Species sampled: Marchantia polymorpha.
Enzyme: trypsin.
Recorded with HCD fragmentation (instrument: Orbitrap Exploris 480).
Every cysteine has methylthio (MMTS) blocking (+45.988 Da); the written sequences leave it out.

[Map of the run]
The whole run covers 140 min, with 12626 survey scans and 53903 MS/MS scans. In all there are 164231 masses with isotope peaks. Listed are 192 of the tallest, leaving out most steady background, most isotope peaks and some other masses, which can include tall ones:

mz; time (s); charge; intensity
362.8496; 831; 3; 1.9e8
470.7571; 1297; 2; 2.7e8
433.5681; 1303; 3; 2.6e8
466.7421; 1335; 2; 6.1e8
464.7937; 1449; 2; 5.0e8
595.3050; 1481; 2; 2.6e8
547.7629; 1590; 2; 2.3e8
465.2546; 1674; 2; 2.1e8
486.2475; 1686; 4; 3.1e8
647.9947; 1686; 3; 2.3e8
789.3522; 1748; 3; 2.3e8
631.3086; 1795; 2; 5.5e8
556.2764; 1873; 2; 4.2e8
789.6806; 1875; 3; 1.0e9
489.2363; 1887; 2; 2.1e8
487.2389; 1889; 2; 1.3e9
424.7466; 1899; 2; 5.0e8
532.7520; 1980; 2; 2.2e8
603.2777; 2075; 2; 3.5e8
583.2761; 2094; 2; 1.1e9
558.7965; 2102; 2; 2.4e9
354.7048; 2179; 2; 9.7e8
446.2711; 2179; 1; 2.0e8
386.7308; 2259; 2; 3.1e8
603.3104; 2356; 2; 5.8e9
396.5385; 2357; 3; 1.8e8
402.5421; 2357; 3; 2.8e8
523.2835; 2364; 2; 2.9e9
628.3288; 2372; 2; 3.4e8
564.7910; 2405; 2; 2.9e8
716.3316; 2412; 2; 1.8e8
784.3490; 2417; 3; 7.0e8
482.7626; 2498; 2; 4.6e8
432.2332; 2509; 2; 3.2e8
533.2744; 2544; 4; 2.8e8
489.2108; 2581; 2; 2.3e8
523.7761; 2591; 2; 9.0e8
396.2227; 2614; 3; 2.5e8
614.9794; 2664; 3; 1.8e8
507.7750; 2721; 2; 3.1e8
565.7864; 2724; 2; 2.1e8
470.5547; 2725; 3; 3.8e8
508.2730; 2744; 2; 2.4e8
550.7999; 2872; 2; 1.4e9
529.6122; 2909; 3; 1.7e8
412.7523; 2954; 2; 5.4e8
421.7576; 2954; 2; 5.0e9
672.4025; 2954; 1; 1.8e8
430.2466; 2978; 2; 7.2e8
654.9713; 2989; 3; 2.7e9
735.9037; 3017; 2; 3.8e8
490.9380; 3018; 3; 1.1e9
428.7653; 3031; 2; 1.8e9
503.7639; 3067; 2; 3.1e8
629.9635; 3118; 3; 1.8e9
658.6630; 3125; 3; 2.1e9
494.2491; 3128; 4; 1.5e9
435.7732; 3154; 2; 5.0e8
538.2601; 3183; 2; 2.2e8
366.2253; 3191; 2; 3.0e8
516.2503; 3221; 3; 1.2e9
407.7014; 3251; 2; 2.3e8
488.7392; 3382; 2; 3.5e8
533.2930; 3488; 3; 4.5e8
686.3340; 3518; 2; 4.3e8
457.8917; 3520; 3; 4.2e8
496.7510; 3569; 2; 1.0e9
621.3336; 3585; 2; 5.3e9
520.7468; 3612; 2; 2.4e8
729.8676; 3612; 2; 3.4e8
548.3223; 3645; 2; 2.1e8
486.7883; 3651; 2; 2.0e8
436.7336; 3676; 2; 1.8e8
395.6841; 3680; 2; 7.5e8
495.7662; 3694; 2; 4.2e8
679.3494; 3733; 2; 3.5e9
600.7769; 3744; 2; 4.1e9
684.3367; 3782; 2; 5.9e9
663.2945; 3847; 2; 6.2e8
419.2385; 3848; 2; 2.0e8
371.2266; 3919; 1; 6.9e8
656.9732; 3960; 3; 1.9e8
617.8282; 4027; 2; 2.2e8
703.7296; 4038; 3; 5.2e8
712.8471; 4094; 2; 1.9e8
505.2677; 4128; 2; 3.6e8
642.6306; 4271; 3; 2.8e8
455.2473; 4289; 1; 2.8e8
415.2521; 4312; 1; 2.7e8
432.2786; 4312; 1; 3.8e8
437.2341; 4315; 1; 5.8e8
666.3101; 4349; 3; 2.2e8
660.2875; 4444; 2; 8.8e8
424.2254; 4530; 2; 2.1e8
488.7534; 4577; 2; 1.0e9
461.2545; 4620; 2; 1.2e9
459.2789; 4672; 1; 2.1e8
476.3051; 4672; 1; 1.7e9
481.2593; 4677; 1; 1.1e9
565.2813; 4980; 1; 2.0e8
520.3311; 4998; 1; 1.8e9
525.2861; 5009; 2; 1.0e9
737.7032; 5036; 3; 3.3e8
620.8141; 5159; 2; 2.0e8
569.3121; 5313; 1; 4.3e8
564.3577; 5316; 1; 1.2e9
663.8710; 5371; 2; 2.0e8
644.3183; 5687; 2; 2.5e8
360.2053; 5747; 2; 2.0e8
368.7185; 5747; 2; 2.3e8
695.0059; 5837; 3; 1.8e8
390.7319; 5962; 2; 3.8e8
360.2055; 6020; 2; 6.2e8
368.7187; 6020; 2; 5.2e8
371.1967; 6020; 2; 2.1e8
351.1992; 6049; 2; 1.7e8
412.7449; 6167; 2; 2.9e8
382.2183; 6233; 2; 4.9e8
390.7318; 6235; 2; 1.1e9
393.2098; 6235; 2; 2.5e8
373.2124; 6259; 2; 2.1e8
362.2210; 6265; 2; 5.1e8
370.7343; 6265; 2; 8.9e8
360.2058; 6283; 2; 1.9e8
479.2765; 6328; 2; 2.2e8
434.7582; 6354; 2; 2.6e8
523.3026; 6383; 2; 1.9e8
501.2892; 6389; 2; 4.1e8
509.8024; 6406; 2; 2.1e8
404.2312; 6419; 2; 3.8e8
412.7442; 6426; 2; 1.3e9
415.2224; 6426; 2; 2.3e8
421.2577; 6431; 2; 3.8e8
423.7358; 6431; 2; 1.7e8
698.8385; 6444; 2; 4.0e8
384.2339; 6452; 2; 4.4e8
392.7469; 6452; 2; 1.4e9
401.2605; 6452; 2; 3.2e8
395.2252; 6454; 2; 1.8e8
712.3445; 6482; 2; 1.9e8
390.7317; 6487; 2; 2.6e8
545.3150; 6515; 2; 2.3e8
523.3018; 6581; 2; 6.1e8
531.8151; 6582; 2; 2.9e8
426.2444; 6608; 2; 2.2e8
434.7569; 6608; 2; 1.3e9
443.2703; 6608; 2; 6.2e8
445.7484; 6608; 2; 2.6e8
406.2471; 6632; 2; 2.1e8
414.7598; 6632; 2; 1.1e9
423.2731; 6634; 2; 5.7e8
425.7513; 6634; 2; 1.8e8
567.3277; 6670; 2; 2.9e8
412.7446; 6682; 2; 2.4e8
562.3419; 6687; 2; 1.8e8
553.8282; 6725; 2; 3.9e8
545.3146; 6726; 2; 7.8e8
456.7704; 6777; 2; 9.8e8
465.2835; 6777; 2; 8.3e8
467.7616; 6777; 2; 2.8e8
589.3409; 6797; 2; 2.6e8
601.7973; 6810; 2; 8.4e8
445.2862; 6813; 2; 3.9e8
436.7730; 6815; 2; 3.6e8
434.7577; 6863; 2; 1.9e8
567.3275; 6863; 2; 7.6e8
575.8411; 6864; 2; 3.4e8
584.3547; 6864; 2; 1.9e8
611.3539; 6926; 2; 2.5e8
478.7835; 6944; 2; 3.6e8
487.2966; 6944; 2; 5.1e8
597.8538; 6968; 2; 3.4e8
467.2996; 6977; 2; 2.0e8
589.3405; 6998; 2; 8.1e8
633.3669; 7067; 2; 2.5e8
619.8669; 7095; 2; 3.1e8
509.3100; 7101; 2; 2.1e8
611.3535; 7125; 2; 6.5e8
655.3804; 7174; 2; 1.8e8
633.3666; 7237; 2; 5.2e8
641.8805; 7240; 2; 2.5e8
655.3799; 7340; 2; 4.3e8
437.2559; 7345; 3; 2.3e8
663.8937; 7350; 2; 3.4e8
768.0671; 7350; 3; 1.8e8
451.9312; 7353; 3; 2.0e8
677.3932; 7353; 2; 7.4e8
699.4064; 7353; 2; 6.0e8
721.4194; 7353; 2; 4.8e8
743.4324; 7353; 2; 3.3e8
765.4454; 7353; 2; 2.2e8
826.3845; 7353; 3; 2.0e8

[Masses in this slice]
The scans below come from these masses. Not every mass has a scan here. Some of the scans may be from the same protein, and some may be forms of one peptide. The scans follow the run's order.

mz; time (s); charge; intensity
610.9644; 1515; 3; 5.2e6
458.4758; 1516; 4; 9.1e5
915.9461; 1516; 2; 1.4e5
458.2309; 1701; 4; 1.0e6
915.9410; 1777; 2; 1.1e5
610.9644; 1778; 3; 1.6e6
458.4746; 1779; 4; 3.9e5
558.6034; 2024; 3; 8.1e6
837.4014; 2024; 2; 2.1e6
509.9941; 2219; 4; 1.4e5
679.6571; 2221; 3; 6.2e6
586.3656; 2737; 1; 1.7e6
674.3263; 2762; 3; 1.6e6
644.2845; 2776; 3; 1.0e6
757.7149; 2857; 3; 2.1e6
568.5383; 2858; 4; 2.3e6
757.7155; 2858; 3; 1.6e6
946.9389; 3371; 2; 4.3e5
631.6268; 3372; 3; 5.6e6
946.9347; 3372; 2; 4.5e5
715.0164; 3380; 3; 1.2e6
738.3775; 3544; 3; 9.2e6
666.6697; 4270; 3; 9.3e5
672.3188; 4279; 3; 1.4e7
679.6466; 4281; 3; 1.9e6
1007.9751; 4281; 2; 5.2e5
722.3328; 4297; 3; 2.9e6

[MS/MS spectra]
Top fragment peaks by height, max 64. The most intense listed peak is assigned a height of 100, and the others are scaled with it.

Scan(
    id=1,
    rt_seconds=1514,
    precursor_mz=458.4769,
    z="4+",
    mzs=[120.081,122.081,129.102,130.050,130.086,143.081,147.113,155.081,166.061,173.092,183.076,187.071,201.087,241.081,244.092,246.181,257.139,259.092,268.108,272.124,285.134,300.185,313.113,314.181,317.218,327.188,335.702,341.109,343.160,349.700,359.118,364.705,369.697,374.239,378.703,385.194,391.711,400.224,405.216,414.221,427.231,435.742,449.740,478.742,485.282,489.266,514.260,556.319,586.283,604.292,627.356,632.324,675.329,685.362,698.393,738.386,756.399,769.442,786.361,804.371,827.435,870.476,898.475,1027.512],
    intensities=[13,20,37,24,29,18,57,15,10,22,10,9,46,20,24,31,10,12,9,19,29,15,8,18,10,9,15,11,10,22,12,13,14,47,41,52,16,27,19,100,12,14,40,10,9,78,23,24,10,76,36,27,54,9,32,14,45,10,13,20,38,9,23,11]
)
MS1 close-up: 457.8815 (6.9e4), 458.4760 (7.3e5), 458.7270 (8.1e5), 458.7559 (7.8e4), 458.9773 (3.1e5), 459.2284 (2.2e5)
Leading candidate: RKAEAAEAAEEADN[Deamidated]GAVK
Conf.: near certain
Close rivals: none found
Annotated peaks:
b8^2+ 414.221
y5 489.266
y6 604.292
y1 147.113
y7 675.329
y4 374.239
internal-AE 201.087
b7 756.399
b7^2+ 378.703
b9^2+ 449.740
b8 827.435
y1-18 129.102
b6 627.356
y2 246.181
y1-17 130.086
internal-N[Deamidated]GA 244.092
b5 556.319
b10^2+ 514.260
b9 898.475
internal-AE-28 173.092
internal-EE-18 241.081
y8 804.371
b8-18^2+ 405.216
internal-AEA 272.124
internal-AA 143.081
b6^2+ 314.181
b7-18^2+ 369.697
b7-18 738.386
y8-18 786.361
internal-EE 259.092
internal-ADN[Deamidated]G 359.118
b10 1027.512
y3 317.218
internal-AEAA 343.160
internal-AE-18 183.076
y6-18 586.283
internal-AD 187.071
b4 485.282
a9 870.476

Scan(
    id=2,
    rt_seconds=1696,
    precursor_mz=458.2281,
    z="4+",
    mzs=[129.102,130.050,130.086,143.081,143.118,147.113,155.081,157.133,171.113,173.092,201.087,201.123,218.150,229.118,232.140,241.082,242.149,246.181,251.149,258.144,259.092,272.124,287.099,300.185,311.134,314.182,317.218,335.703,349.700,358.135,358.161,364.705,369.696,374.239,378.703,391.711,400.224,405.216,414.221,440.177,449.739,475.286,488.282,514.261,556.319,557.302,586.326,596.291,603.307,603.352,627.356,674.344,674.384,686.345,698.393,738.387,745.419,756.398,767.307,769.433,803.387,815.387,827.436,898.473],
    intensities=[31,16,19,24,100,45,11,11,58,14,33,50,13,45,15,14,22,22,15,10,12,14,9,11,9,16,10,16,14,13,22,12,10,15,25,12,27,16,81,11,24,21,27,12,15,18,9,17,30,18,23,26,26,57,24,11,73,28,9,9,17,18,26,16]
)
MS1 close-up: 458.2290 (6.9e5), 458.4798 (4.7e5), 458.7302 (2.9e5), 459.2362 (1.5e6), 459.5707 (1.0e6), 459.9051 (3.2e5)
Relative to scan 1, the neutral mass is about 1.00 Da lighter. The peaks in common include scan 1's b8^2+, b9, b9^2+, b10^2+, y1, y2, y3 and y4. Moved by the same mass: scan 1's y5 to 488.282, y6 to 603.307, y7 to 674.344, y8 to 803.387.
Leading candidate: RKAEAAEAAEEADNGAVK
Conf.: near certain
Close rivals: none found
Annotated peaks:
b8^2+ 414.221
y1 147.113
y1-18 129.102
y6 603.307
b7 756.398
y5 488.282
y7 674.344
b8 827.436
b7^2+ 378.703
b9^2+ 449.739
b6 627.356
y2 246.181
y1-17 130.086
y8 803.387
b6^2+ 314.182
b9 898.473
b8-18^2+ 405.216
y4 374.239
b5 556.319
internal-AEA 272.124
internal-ADNG 358.135
b10^2+ 514.261
b7-18 738.387
y3 317.218
b7-18^2+ 369.696
internal-DNG 287.099
Probably co-isolated: VEEVPEGR, 2+, precursor 457.73. Ions: b2 229.118, y2 232.140, b3 358.161, y5 557.302, y6 686.345, y7 815.387

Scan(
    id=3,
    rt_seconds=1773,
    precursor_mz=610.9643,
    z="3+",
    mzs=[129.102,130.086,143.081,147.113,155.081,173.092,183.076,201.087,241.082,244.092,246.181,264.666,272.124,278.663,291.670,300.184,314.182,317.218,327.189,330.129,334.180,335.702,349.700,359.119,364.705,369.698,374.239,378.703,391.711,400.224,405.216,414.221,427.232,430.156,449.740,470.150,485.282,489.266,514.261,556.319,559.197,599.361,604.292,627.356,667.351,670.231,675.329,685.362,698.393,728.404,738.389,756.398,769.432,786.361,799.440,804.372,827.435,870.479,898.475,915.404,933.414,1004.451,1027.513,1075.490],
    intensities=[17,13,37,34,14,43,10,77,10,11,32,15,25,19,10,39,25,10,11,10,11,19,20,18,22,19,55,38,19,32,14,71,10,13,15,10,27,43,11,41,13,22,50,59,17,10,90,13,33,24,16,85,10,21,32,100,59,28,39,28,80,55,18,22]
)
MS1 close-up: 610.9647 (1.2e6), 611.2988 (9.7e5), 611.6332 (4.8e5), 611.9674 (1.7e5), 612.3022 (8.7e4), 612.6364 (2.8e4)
Same neutral mass as scan 1, at another charge, but 4 min later. Recurring here: scan 1's y1, y2, y3, y4, y5, y6, y7 and y8.
Leading candidate: RKAEAAEAAEEADN[Deamidated]GAVK
Conf.: near certain
Close rivals: none found
Annotated peaks:
y8 804.372
y7 675.329
b7 756.398
y9 933.414
internal-AE 201.087
b8^2+ 414.221
b6 627.356
b8 827.435
y10 1004.451
y4 374.239
y6 604.292
y5 489.266
internal-AE-28 173.092
b5 556.319
b9 898.475
b7^2+ 378.703
internal-AA 143.081
y1 147.113
y2 246.181
a8 799.440
y9-18 915.404
a9 870.479
b4 485.282
b6^2+ 314.182
internal-AEA 272.124
a7 728.404
y11 1075.490
a6 599.361
y8-18 786.361
b5^2+ 278.663
b7-18^2+ 369.698
internal-ADN[Deamidated]G 359.119
b10 1027.513
y1-18 129.102
b7-18 738.389
b9^2+ 449.740
b8-18^2+ 405.216
y1-17 130.086
internal-N[Deamidated]GA 244.092
b10^2+ 514.261
internal-AEE 330.129
internal-AE-18 183.076
y3 317.218

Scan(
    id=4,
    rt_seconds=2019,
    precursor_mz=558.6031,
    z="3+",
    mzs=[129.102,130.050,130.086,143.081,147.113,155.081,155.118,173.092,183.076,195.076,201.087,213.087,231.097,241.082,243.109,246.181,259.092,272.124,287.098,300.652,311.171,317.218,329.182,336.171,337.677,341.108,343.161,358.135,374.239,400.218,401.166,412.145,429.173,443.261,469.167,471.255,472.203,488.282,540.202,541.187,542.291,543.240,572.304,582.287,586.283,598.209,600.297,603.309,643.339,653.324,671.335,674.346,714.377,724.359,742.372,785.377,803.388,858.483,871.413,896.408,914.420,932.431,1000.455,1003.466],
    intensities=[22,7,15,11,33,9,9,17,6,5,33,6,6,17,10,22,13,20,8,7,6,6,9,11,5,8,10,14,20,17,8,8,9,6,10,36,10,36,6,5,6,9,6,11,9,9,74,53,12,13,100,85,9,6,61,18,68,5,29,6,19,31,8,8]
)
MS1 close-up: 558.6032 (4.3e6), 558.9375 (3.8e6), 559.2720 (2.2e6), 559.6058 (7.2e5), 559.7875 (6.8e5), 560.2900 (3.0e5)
Compared with scan 2, the neutral mass is about 156.10 Da lighter. The peaks in common include scan 2's y1, y2, y3, y4, y5, y6, y7 and y8. Moved by the same mass, divided by the ion's charge: that scan's b5 to 400.218 (b4 here), b6 to 471.255 (b5 here), b7 to 600.297 (b6 here), b7^2+ to 300.652 (b6^2+ here), b8 to 671.335 (b7 here).
Leading candidate: KAEAAEAAEEADNGAVK
Conf.: near certain
Close rivals: none found
Annotated peaks:
b7 671.335
y7 674.346
b6 600.297
y8 803.388
b8 742.372
y6 603.309
b5 471.255
y5 488.282
internal-AE 201.087
y1 147.113
y9 932.431
b9 871.413
y1-18 129.102
y2 246.181
y4 374.239
internal-AEA 272.124
y9-18 914.420
y8-18 785.377
internal-AE-28 173.092
internal-EE-18 241.082
b4 400.218
y1-17 130.086
internal-ADNG 358.135
internal-EE 259.092
b7-18 653.324
a7 643.339
b6-18 582.287
internal-AA 143.081
b7^2+ 336.171
internal-NGA 243.109
internal-AEAA 343.161
b3 329.182
y6-17 586.283
a8 714.377
y10 1003.466
b10 1000.455
internal-EAAE 401.166
internal-DNG 287.098
b6^2+ 300.652
y3 317.218
b8-18 724.359
internal-AE-18 183.076
b3-18 311.171
a5 443.261
a6 572.304
internal-EE-28 231.097
y7^2+ 337.677

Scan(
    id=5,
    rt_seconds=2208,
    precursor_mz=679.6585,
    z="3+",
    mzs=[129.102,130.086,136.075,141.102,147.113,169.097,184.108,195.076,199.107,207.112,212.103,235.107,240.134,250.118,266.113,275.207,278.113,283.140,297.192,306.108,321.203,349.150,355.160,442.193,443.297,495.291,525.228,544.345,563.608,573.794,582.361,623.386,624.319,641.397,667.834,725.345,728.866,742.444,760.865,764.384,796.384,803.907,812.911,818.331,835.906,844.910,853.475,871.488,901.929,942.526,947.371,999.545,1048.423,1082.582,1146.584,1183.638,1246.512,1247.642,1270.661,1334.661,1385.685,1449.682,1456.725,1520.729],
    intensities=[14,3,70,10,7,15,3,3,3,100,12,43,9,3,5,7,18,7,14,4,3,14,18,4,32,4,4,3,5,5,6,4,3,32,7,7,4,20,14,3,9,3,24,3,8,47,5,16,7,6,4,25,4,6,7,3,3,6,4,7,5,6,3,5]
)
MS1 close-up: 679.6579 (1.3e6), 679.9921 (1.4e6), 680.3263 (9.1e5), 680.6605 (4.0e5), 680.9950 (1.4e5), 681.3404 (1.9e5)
Leading candidate: AYNPAADSTM[Oxidation]GAETPTPAKK
Conf.: near certain
Close rivals: none found
Annotated peaks:
a2 207.112
imm Y 136.075
y17^2+ 844.910
b2 235.107
y6 641.397
y4 443.297
y10 999.545
y17-64^2+ 812.911
y7 742.444
internal-YN 278.113
internal-PAAD 355.160
y8 871.488
internal-PA 169.097
b3 349.150
y1-18 129.102
internal-PAK 297.192
y15^2+ 760.865
internal-NP 212.103
internal-PA-28 141.102
internal-PAA 240.134
y16^2+ 796.384
y17-18^2+ 835.906
internal-NPA 283.140
y18^2+ 901.929
y2 275.207
y11 1146.584
y1 147.113
y13 1334.661
y13^2+ 667.834
y14^2+ 725.345
y14 1449.682
y9 942.526
y11-64 1082.582
y17^3+ 563.608
y14-64 1385.685
y8-18 853.475
y15 1520.729
y11^2+ 573.794
y13-64 1270.661
internal-PAADS 442.193
y6-18 623.386
y15-64^2+ 728.866
internal-PTPAK 495.291
internal-NP-28 184.108
y5 544.345
y16-64^2+ 764.384
y1-17 130.086
y6^2+ 321.203
internal-YN-28 250.118
internal-TP 199.107
y12^2+ 624.319
y15-64 1456.725

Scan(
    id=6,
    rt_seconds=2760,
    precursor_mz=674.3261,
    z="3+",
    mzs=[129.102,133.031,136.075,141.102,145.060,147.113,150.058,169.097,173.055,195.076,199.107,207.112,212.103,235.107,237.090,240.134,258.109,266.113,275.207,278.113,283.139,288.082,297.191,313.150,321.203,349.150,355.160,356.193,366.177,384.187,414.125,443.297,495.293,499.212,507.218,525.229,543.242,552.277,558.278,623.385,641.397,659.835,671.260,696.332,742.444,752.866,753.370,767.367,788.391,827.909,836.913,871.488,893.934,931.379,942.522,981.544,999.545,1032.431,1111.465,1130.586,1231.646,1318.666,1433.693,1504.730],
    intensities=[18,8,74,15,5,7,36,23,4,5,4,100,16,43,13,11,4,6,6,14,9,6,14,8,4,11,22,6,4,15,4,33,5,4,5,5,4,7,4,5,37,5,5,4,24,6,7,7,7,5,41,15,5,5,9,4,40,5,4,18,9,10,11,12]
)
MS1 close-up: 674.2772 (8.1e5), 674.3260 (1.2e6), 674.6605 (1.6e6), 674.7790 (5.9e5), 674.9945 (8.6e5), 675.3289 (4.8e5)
Relative to scan 5, the neutral mass is about 16.00 Da lighter. Shared peaks include that scan's y2, y4, y6, y6^2+, y7, y8, y9 and y10. Shifted by that mass, divided by the ion's charge: that scan's y11 to 1130.586, y13 to 1318.666, y13^2+ to 659.835, y14 to 1433.693, y15 to 1504.730.
Leading candidate: AYNPAADSTMGAETPTPAKK
Conf.: near certain
Close rivals: none found
Annotated peaks:
a2 207.112
imm Y 136.075
b2 235.107
y17^2+ 836.913
y10 999.545
y6 641.397
y4 443.297
y7 742.444
internal-PA 169.097
internal-PAAD 355.160
y11 1130.586
y1-18 129.102
internal-NP 212.103
y8 871.488
internal-PA-28 141.102
internal-YN 278.113
internal-PAK 297.191
y15 1504.730
b3 349.150
internal-PAA 240.134
y14 1433.693
y13 1318.666
internal-NPA 283.139
y9 942.522
y16^2+ 788.391
y1 147.113
y15^2+ M+1 753.370
y15^2+ 752.866
y2 275.207
y18^2+ 893.934
y17-18^2+ 827.909
y13^2+ 659.835
y6-18 623.385
internal-PTPAK 495.293
y6^2+ 321.203
internal-TP 199.107
internal-AAD 258.109
y17^3+ 558.278
internal-PAADST 543.242

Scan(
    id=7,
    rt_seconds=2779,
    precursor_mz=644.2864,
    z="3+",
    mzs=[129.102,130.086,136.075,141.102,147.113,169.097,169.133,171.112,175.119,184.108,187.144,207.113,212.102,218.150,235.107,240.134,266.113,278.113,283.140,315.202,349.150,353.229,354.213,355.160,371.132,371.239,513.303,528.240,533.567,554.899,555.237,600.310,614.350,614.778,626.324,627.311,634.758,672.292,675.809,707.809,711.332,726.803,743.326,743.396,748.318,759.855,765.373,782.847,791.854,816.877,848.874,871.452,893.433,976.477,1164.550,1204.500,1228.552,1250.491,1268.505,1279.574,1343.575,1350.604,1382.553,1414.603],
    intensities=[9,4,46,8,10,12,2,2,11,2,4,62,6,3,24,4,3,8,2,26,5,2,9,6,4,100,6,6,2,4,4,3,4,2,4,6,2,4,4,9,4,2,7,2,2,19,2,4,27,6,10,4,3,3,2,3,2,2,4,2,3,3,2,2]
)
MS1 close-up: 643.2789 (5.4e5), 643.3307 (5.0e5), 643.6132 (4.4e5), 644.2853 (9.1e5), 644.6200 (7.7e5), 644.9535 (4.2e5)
Compared with scan 5, the neutral mass is about 106.12 Da lighter. Shared peaks include that scan's b2, b3 and y1. Moved by the same mass, divided by the ion's charge: scan 5's y8 to 765.373 (y7 here), y10 to 893.433 (y9 here), y13 to 1228.552 (y12 here), y13^2+ to 614.778 (y12^2+ here), y14 to 1343.575 (y13 here).
Leading candidate: AYNPAADSTM[Oxidation]GAETPTPAK and a sodium ion in place of a proton (+21.982 Da), position not fixed by the fragments
Conf.: very likely
Close rivals: none found
Annotated peaks:
a2 207.113
imm Y 136.075
y16^2+ 791.854
y3 315.202
b2 235.107
y16-64^2+ 759.855
internal-PA 169.097
y17^2+ 848.874
y1 147.113
y1-18 129.102
y14^2+ 707.809
internal-PA-28 141.102
internal-YN 278.113
y15^2+ 743.326
y17-64^2+ 816.877
y5 513.303
internal-NP 212.102
y16^3+ 528.240
internal-PAAD 355.160
b3 349.150
y16-18^2+ 782.847
y1-17 130.086
y6 614.350
y13^2+ 672.292
y14-64^2+ 675.809
internal-PAA 240.134
y15-64^2+ 711.332
y2 218.150
y14-64 1350.604
y9 893.433
y13 1343.575
internal-NPA 283.140
internal-NP-28 184.108
y12-64 1164.550
y14 1414.603
y13-64 1279.574
y12^2+ 614.778
y7 765.373
y12 1228.552

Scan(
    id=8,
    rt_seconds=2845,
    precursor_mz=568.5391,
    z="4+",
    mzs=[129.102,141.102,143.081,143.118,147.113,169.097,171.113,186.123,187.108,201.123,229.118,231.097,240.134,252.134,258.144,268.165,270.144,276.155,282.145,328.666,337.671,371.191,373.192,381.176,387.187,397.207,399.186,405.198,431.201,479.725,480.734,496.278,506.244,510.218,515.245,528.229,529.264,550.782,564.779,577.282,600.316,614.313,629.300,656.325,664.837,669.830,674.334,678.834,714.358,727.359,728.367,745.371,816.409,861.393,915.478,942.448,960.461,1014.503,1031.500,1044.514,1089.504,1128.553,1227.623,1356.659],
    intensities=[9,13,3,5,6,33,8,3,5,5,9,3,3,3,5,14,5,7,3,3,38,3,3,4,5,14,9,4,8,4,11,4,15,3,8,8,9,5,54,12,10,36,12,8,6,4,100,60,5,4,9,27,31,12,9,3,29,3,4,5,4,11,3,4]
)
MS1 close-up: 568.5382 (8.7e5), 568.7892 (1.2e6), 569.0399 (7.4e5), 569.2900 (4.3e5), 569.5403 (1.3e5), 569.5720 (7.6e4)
Leading candidate: KKDTSGEDVPAVEVAAPATEEK
Conf.: near certain
Close rivals: none found
Annotated peaks:
y6 674.334
b13^2+ 678.834
b11^2+ 564.779
y6^2+ 337.671
b12^2+ 614.313
internal-PA 169.097
y8 816.409
b9 960.461
y7 745.371
y4 506.244
internal-PAVE 397.207
internal-VPA 268.165
internal-PA-28 141.102
b8 861.393
y5 577.282
b11 1128.553
b9^2+ 480.734
y9 915.478
internal-VE 229.118
b14^2+ 728.367
internal-PATE 399.186
b10^2+ 529.264
b2^2+ 129.102
internal-PATEE 528.229
y6-18 656.325
b8^2+ 431.201
internal-AV 171.113
y2 276.155
y1 147.113
y2-18 258.144
internal-VE-28 201.123
internal-AV-28 143.118
internal-PAT 270.144
y3-18 387.187
y10 1044.514
internal-PAVEV 496.278
b13 1356.659
y3 405.198
y7-18 727.359
b13-18^2+ 669.830
b9-18 942.448
b12 1227.623
y6-18^2+ 328.666
internal-PAT-18 252.134
y7^2+ 373.192
internal-TE 231.097
internal-AA 143.081
internal-EVAA 371.191
internal-AAP 240.134

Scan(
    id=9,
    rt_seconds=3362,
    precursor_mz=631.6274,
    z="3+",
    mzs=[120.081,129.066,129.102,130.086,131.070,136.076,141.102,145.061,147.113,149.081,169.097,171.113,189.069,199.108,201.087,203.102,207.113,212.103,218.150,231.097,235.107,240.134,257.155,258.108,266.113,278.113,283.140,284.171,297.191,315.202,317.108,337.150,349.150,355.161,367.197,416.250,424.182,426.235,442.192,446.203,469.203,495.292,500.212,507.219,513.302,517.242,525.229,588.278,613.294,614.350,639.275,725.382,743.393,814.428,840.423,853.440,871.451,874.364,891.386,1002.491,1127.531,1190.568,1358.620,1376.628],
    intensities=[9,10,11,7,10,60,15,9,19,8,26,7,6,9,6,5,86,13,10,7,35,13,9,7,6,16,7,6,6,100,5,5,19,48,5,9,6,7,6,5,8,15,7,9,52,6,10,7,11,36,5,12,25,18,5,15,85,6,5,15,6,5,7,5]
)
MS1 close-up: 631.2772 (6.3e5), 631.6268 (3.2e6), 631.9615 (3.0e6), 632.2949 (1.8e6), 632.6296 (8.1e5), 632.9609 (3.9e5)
Against scan 6, this peptide measures about 128.10 Da lighter. Shared peaks include that scan's b2, b3 and y1. Moved by the same mass, divided by the ion's charge: scan 6's y4 to 315.202 (y3 here), y6 to 513.302 (y5 here), y6^2+ to 257.155 (y5^2+ here), y7 to 614.350 (y6 here), y8 to 743.393 (y7 here).
Leading candidate: AYNPAADSTMGAETPTPAK
Conf.: near certain
Close rivals: none found
Annotated peaks:
y3 315.202
a2 207.113
y9 871.451
imm Y 136.076
y5 513.302
internal-PAAD 355.161
y6 614.350
b2 235.107
internal-PA 169.097
y7 743.393
y1 147.113
b3 349.150
y8 814.428
internal-YN 278.113
internal-PA-28 141.102
y9-18 853.440
y10 1002.491
y5-18 495.292
internal-PAA 240.134
internal-NP 212.103
y7-18 725.382
y1-18 129.102
y2 218.150
internal-GA 129.066
y5^2+ 257.155
internal-TP 199.108
y4 416.250
y1-17 130.086
internal-AAD 258.108
internal-TP-28 171.113
internal-NPA 283.140
b6 588.278
b5-17 500.212
internal-ET 231.097
y14-18 1358.620
b5 517.242
internal-AE 201.087
y3-18 297.191
internal-MG 189.069
internal-PAADS 442.192
b9-17 874.364
y14 1376.628
internal-ET-28 203.102
b9 891.386
b4 446.203
y12 1190.568
internal-PTPA 367.197

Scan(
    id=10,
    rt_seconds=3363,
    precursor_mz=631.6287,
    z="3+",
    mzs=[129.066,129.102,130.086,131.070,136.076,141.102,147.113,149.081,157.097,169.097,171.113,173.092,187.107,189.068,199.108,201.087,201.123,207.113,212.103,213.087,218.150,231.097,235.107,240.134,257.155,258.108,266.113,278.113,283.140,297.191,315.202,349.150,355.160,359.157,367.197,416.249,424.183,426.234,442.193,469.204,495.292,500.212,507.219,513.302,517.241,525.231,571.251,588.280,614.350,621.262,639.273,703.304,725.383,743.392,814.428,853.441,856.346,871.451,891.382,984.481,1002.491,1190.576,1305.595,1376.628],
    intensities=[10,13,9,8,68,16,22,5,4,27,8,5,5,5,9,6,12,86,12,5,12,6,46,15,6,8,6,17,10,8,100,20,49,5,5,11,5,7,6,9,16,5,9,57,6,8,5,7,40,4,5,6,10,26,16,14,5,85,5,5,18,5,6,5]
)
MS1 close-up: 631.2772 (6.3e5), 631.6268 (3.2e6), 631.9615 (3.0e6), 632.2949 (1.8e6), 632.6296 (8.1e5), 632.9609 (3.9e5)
Same precursor as scan 9 and at about the same time. Shared peaks include that scan's y5^2+, y6, y7, y8, y9, y10, y12 and y14.
Leading candidate: AYNPAADSTMGAETPTPAK
Conf.: near certain
Close rivals: none found
Annotated peaks:
y3 315.202
a2 207.113
y9 871.451
imm Y 136.076
y5 513.302
internal-PAAD 355.160
b2 235.107
y6 614.350
internal-PA 169.097
y7 743.392
y1 147.113
b3 349.150
y10 1002.491
internal-YN 278.113
y8 814.428
y5-18 495.292
internal-PA-28 141.102
internal-PAA 240.134
y9-18 853.441
y1-18 129.102
y2-17 201.123
internal-NP 212.103
y2 218.150
y4 416.249
y7-18 725.383
internal-NPA 283.140
internal-GA 129.066
internal-TP 199.108
y1-17 130.086
internal-TP-28 171.113
y3-18 297.191
internal-AAD 258.108
b6 588.280
internal-AE 201.087
b5 517.241
y13 1305.595
internal-PAADS 442.193
b7 703.304
y5^2+ 257.155
internal-ET 231.097
internal-AE-28 173.092
internal-MG 189.068
y14 1376.628
y10-18 984.481
internal-PTPA 367.197
internal-ET-18 213.087
y12 1190.576
b9 891.382
b6-17 571.251
internal-GAET 359.157
b5-17 500.212

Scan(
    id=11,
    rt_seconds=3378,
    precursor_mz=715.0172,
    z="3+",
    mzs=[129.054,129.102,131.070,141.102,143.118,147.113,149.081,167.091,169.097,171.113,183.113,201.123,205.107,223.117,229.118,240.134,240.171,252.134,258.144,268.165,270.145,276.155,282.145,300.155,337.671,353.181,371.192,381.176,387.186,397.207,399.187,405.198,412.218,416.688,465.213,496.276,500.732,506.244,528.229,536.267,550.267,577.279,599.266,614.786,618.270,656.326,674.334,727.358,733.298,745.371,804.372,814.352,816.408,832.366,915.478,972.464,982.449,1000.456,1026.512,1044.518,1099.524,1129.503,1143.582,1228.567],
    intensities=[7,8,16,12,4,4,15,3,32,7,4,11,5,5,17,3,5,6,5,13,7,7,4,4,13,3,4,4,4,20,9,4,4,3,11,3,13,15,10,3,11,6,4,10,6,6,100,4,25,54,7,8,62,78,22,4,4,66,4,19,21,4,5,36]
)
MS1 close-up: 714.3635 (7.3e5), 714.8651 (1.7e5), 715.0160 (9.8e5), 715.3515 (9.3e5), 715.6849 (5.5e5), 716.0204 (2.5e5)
Compared with scan 8, the neutral mass is about 128.10 Da lighter. The peaks in common include that scan's y4, y5, y6, y6^2+, y7, y8, y9 and y10. Shifted by that mass, divided by the ion's charge: that scan's b8 to 733.298 (b7 here), b9 to 832.366 (b8 here), b9^2+ to 416.688 (b8^2+ here), b10^2+ to 465.213 (b9^2+ here), b11 to 1000.456 (b10 here).
Leading candidate: KDTSGEDVPAVEVAAPATEEK
Conf.: near certain
Close rivals: none found
Annotated peaks:
y6 674.334
b8 832.366
b10 1000.456
y8 816.408
y7 745.371
b12 1228.567
internal-PA 169.097
b7 733.298
y9 915.478
b11 1099.524
internal-PAVE 397.207
y10 1044.518
internal-VE 229.118
y4 506.244
y6^2+ 337.671
b10^2+ 500.732
internal-VPA 268.165
internal-PA-28 141.102
b9^2+ 465.213
internal-VE-28 201.123
b11^2+ 550.267
internal-PATEE 528.229
b12^2+ 614.786
internal-PATE 399.187
b8-18 814.352
y1-18 129.102
internal-AV 171.113
y2 276.155
internal-PAT 270.145
a8 804.372
y6-18 656.326
internal-PAT-18 252.134
b6 618.270
y5 577.279
y2-18 258.144
y11 1143.582
y1 147.113
internal-AV-28 143.118
internal-AVE 300.155
y3-18 387.186
y3 405.198
internal-EVAA 371.192
y10-18 1026.512
internal-AVE-18 282.145
a10 972.464
b10-18 982.449
y7-18 727.358
b8^2+ 416.688
internal-AAP 240.134
internal-PAVEV 496.276

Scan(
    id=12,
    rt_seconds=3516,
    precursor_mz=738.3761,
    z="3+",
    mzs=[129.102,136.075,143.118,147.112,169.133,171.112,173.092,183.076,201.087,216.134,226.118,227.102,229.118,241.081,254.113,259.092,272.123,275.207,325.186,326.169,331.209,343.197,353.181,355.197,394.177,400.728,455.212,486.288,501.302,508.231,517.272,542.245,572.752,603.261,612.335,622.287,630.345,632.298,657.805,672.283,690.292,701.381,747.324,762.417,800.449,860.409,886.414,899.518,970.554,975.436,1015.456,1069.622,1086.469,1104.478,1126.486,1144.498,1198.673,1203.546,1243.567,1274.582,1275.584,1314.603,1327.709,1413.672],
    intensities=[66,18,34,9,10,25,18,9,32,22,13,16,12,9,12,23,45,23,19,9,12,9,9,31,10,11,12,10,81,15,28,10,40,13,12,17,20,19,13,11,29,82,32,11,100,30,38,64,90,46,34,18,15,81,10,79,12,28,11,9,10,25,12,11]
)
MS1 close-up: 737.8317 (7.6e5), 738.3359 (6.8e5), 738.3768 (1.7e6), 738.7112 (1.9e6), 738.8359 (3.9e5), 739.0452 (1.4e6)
Leading candidate: SKEEESPVEEVAVVAEPEKK
Conf.: near certain
Close rivals: none found
Annotated peaks:
y7 800.449
y9 970.554
y6 701.381
y4 501.302
b10 1144.498
y1-18 129.102
y8 899.518
b10^2+ 572.752
b8 886.414
internal-VA-28 143.118
b9 1015.456
internal-AE 201.087
internal-PEK 355.197
b6 690.292
internal-VA 171.112
b12 1314.603
internal-EE 259.092
y2 275.207
b2 216.134
y5 630.345
b3^2+ 173.092
y10 1069.622
b11^2+ 622.287
internal-EP 227.102
b9^2+ 508.231
b5 603.261
b12^2+ 657.805
internal-VE 229.118
internal-PVEE 455.212
y11 1198.673
y5-18 612.335
y12 1327.709
b13 1413.672
b6-18 672.283
y14^2+ 762.417
b11 1243.567
y7^2+ 400.728
b7^2+ 394.177
b10-18 1126.486
y1 147.112
internal-PVE 326.169
internal-EE-18 241.081
internal-AE-18 183.076

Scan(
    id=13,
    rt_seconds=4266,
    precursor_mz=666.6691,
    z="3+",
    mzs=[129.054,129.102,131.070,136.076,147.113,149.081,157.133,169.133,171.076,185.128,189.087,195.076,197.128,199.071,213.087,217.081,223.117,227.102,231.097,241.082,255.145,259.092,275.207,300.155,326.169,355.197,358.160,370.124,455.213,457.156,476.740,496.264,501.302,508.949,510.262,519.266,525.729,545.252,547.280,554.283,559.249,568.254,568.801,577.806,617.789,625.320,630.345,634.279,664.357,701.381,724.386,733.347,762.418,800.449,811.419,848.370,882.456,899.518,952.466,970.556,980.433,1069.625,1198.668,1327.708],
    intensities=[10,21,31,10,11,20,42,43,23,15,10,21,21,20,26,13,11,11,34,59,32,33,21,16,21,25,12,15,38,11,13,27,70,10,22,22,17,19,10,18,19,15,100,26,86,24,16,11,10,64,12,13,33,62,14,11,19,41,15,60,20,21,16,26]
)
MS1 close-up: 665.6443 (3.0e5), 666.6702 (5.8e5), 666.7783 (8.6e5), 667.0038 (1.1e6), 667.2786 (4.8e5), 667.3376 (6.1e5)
Against scan 12, the neutral mass is about 215.12 Da lighter. Shared peaks include scan 12's y6, y7, y8, y9, y10, y11, y12 and y14^2+.
Leading candidate: EEESPVEEVAVVAEPEKK
Conf.: near certain
Close rivals: none found
Annotated peaks:
y4 501.302
y6 701.381
y7 800.449
y9 970.556
b2-18 241.082
y8 899.518
internal-PVEE 455.213
a2 231.097
b2 259.092
y14^2+ 762.418
y12 1327.708
internal-PEK 355.197
internal-PVEEVA 625.320
y10 1069.625
y2 275.207
y1-18 129.102
internal-PVE 326.169
internal-PVEEV 554.283
y5 630.345
y11 1198.668
internal-EVA 300.155
b3-18 370.124
internal-VEE 358.160
y1 147.113
b4-18 457.156
y12^2+ 664.357

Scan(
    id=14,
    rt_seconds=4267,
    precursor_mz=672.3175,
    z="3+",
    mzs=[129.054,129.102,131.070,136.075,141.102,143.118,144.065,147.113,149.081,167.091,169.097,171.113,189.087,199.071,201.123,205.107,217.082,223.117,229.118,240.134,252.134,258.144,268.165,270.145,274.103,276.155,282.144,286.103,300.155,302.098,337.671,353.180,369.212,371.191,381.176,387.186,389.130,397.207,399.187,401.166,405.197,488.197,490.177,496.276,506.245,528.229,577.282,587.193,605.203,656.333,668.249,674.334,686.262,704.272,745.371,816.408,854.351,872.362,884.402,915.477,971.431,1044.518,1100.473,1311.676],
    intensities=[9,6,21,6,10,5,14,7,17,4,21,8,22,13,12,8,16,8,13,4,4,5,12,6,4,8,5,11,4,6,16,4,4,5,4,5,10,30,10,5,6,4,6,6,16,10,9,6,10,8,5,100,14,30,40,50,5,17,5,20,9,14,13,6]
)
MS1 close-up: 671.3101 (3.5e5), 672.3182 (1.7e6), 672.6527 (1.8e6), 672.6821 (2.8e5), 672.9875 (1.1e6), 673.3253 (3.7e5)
Against scan 11, this peptide measures about 128.10 Da lighter. Shared peaks include that scan's y4, y5, y6, y6^2+, y7, y8, y9 and y10. Moved by the same mass: that scan's b6 to 490.177 (b5 here), b7 to 605.203 (b6 here), b8 to 704.272 (b7 here), b10 to 872.362 (b9 here), b11 to 971.431 (b10 here).
Leading candidate: DTSGEDVPAVEVAAPATEEK
Conf.: near certain
Close rivals: none found
Annotated peaks:
y6 674.334
y8 816.408
y7 745.371
internal-PAVE 397.207
b7 704.272
a2 189.087
internal-PA 169.097
y9 915.477
b9 872.362
y6^2+ 337.671
b2 217.082
y4 506.245
y10 1044.518
b7-18 686.262
internal-VE 229.118
b11 1100.473
b2-18 199.071
internal-VE-28 201.123
internal-VPA 268.165
b3-18 286.103
internal-SGED 389.130
internal-PATEE 528.229
internal-PA-28 141.102
internal-PATE 399.187
b6 605.203
y5 577.282
b10 971.431
y2 276.155
internal-AV 171.113
y1 147.113
b6-18 587.193
internal-GED 302.098
internal-PAVEV 496.276
y3 405.197
y13 1311.676
y1-18 129.102
b5 490.177
internal-PAT 270.145
internal-AV-28 143.118
y3-18 387.186
b9-18 854.351
internal-GEDV 401.166
internal-EVAA 371.191
y2-18 258.144
internal-AVE-18 282.144
internal-PAT-18 252.134
internal-AAP 240.134
internal-AVE 300.155
internal-SGE 274.103

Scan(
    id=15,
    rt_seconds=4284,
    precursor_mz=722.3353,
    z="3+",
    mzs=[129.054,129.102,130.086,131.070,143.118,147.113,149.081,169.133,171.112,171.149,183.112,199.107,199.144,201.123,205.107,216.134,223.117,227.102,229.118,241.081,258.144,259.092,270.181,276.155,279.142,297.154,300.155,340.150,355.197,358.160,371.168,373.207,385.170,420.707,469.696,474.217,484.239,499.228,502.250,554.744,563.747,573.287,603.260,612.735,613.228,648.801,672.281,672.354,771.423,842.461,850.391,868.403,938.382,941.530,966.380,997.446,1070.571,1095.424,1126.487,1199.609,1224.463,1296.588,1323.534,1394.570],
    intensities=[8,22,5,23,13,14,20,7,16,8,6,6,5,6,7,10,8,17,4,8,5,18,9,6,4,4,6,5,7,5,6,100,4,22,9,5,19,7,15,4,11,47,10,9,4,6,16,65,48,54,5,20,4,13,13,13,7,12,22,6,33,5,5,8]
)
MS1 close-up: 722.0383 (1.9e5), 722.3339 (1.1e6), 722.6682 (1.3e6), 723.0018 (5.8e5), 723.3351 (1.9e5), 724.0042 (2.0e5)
Compared with scan 12, the neutral mass is about 48.12 Da lighter. The peaks in common include scan 12's b2, b5 and y1.
Leading candidate: SKEEES[Phospho]PVEEVAVVAEPEK
Conf.: near certain
Close rivals: none found
Annotated peaks:
y3 373.207
y6 672.354
y8 842.461
y7 771.423
y5 573.287
b10 1224.463
b10-98 1126.487
y1-18 129.102
b8-98 868.403
y4-18 484.239
internal-EE 259.092
internal-EP 227.102
b6-98 672.281
internal-VA 171.112
y4 502.250
y1 147.113
b8 966.380
internal-VA-28 143.118
b9-98 997.446
y9 941.530
b9 1095.424
b10-98^2+ 563.747
b2 216.134
b5 603.260
b10^2+ 612.735
internal-VAV 270.181
internal-EE-18 241.081
b12 1394.570
internal-VV-28 171.149
y10 1070.571
y3-18 355.197
b9-98^2+ 499.228
b2-17 199.107
internal-VE-28 201.123
b12-98^2+ 648.801
internal-EVA 300.155
y11 1199.609
y2 276.155
b12-98 1296.588
y2-18 258.144
internal-VV 199.144
b11 1323.534
y1-17 130.086
internal-VEE-18 340.150
internal-VEE 358.160
b4 474.217
b7-98^2+ 385.170
a8 938.382
internal-VE 229.118

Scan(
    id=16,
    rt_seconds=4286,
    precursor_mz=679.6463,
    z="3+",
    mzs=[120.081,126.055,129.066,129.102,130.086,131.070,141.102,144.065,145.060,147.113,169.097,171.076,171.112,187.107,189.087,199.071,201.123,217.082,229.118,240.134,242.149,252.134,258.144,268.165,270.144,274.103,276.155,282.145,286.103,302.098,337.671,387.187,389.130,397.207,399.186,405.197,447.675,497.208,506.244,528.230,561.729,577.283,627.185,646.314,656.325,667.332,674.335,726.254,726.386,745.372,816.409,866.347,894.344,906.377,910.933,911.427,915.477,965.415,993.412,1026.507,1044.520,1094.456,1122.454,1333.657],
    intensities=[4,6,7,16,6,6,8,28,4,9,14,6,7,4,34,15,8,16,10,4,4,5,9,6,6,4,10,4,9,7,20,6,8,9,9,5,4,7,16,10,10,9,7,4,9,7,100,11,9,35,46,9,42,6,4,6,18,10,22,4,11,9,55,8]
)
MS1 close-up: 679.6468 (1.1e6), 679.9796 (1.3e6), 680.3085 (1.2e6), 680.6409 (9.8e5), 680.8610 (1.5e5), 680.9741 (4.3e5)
Compared with scan 14, the neutral mass is about 21.99 Da heavier. The peaks in common include scan 14's y4, y5, y6, y6^2+, y7, y8, y9 and y10. Moved by the same mass: that scan's b6 to 627.185, b7 to 726.254, b9 to 894.344, b10 to 993.412, b11 to 1122.454.
Leading candidate: DTSGEDVPAVEVAAPATEEK, carrying a sodium ion in place of a proton (+21.982 Da) at an undetermined site
Conf.: very likely
Close rivals: none found
Annotated peaks:
y6 674.335
b11 1122.454
y8 816.409
b9 894.344
y7 745.372
a2 189.087
b10 993.412
y6^2+ 337.671
y9 915.477
b2 217.082
y1-18 129.102
y4 506.244
b2-18 199.071
internal-PA 169.097
b7 726.254
y10 1044.520
internal-PATEE 528.230
y2 276.155
a10 965.415
internal-VE 229.118
y1 147.113
a9 866.347
a11 1094.456
y6-18 656.325
b3-18 286.103
internal-PATE 399.186
internal-PAVE 397.207
y2-18 258.144
y5 577.283
internal-VE-28 201.123
internal-PA-28 141.102
internal-AV 171.112
b6 627.185
internal-VPA 268.165
internal-PAT 270.144
y18^2+ M+1 911.427
y3-18 387.187
y1-17 130.086
y3 405.197
internal-PAT-18 252.134
y18^2+ 910.933
internal-SGE 274.103
y10-18 1026.507
internal-SG 145.060
internal-AAP 240.134
internal-VAA 242.149

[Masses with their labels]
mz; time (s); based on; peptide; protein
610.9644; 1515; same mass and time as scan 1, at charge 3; RKAEAAEAAEEADN[Deamidated]GAVK; Nop domain-containing protein (A0A176WKQ4)
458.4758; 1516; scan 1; RKAEAAEAAEEADN[Deamidated]GAVK; Nop domain-containing protein (A0A176WKQ4)
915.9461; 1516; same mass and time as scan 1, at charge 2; RKAEAAEAAEEADN[Deamidated]GAVK; Nop domain-containing protein (A0A176WKQ4)
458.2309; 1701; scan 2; RKAEAAEAAEEADNGAVK; Nop domain-containing protein (A0A176WKQ4)
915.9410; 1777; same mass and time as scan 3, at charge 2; RKAEAAEAAEEADN[Deamidated]GAVK; Nop domain-containing protein (A0A176WKQ4)
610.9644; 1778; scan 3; RKAEAAEAAEEADN[Deamidated]GAVK; Nop domain-containing protein (A0A176WKQ4)
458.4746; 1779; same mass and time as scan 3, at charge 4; RKAEAAEAAEEADN[Deamidated]GAVK; Nop domain-containing protein (A0A176WKQ4)
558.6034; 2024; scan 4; KAEAAEAAEEADNGAVK; Nop domain-containing protein (A0A176WKQ4)
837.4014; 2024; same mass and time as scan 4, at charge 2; KAEAAEAAEEADNGAVK; Nop domain-containing protein (A0A176WKQ4)
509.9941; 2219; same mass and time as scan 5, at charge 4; AYNPAADSTM[Oxidation]GAETPTPAKK; Nop domain-containing protein (A0A176WKQ4)
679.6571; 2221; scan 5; AYNPAADSTM[Oxidation]GAETPTPAKK; Nop domain-containing protein (A0A176WKQ4)
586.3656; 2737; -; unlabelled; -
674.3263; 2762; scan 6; AYNPAADSTMGAETPTPAKK; Nop domain-containing protein (A0A176WKQ4)
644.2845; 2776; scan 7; AYNPAADSTM[Oxidation]GAETPTPAK with a sodium ion in place of a proton (+21.982 Da); the site is not settled; Nop domain-containing protein (A0A176WKQ4)
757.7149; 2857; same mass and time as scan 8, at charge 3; KKDTSGEDVPAVEVAAPATEEK; Nop domain-containing protein (A0A176WKQ4)
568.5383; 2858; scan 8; KKDTSGEDVPAVEVAAPATEEK; Nop domain-containing protein (A0A176WKQ4)
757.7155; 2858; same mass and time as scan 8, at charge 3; KKDTSGEDVPAVEVAAPATEEK; Nop domain-containing protein (A0A176WKQ4)
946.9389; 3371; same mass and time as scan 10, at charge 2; AYNPAADSTMGAETPTPAK; Nop domain-containing protein (A0A176WKQ4)
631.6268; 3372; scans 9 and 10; AYNPAADSTMGAETPTPAK; Nop domain-containing protein (A0A176WKQ4)
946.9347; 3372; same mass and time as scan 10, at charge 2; AYNPAADSTMGAETPTPAK; Nop domain-containing protein (A0A176WKQ4)
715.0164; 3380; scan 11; KDTSGEDVPAVEVAAPATEEK; Nop domain-containing protein (A0A176WKQ4)
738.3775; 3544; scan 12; SKEEESPVEEVAVVAEPEKK; Nop domain-containing protein (A0A176WKQ4)
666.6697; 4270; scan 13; EEESPVEEVAVVAEPEKK; Nop domain-containing protein (A0A176WKQ4)
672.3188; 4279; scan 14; DTSGEDVPAVEVAAPATEEK; Nop domain-containing protein (A0A176WKQ4)
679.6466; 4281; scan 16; DTSGEDVPAVEVAAPATEEK, carrying a sodium ion in place of a proton (+21.982 Da) at an undetermined site; Nop domain-containing protein (A0A176WKQ4)
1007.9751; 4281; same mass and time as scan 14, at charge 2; DTSGEDVPAVEVAAPATEEK; Nop domain-containing protein (A0A176WKQ4)
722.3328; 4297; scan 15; SKEEES[Phospho]PVEEVAVVAEPEK; Nop domain-containing protein (A0A176WKQ4)

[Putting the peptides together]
- Scans 1, 2, 3, 4, 5, 6, 7, 8, 9, 10, 11, 12, 13, 14, 15 and 16: 10 peptides of Nop domain-containing protein (AXG93_3105s1200, A0A176WKQ4). These scans cover residues 532-551, 556-575, 579-600 and 605-622 of its 634 residues.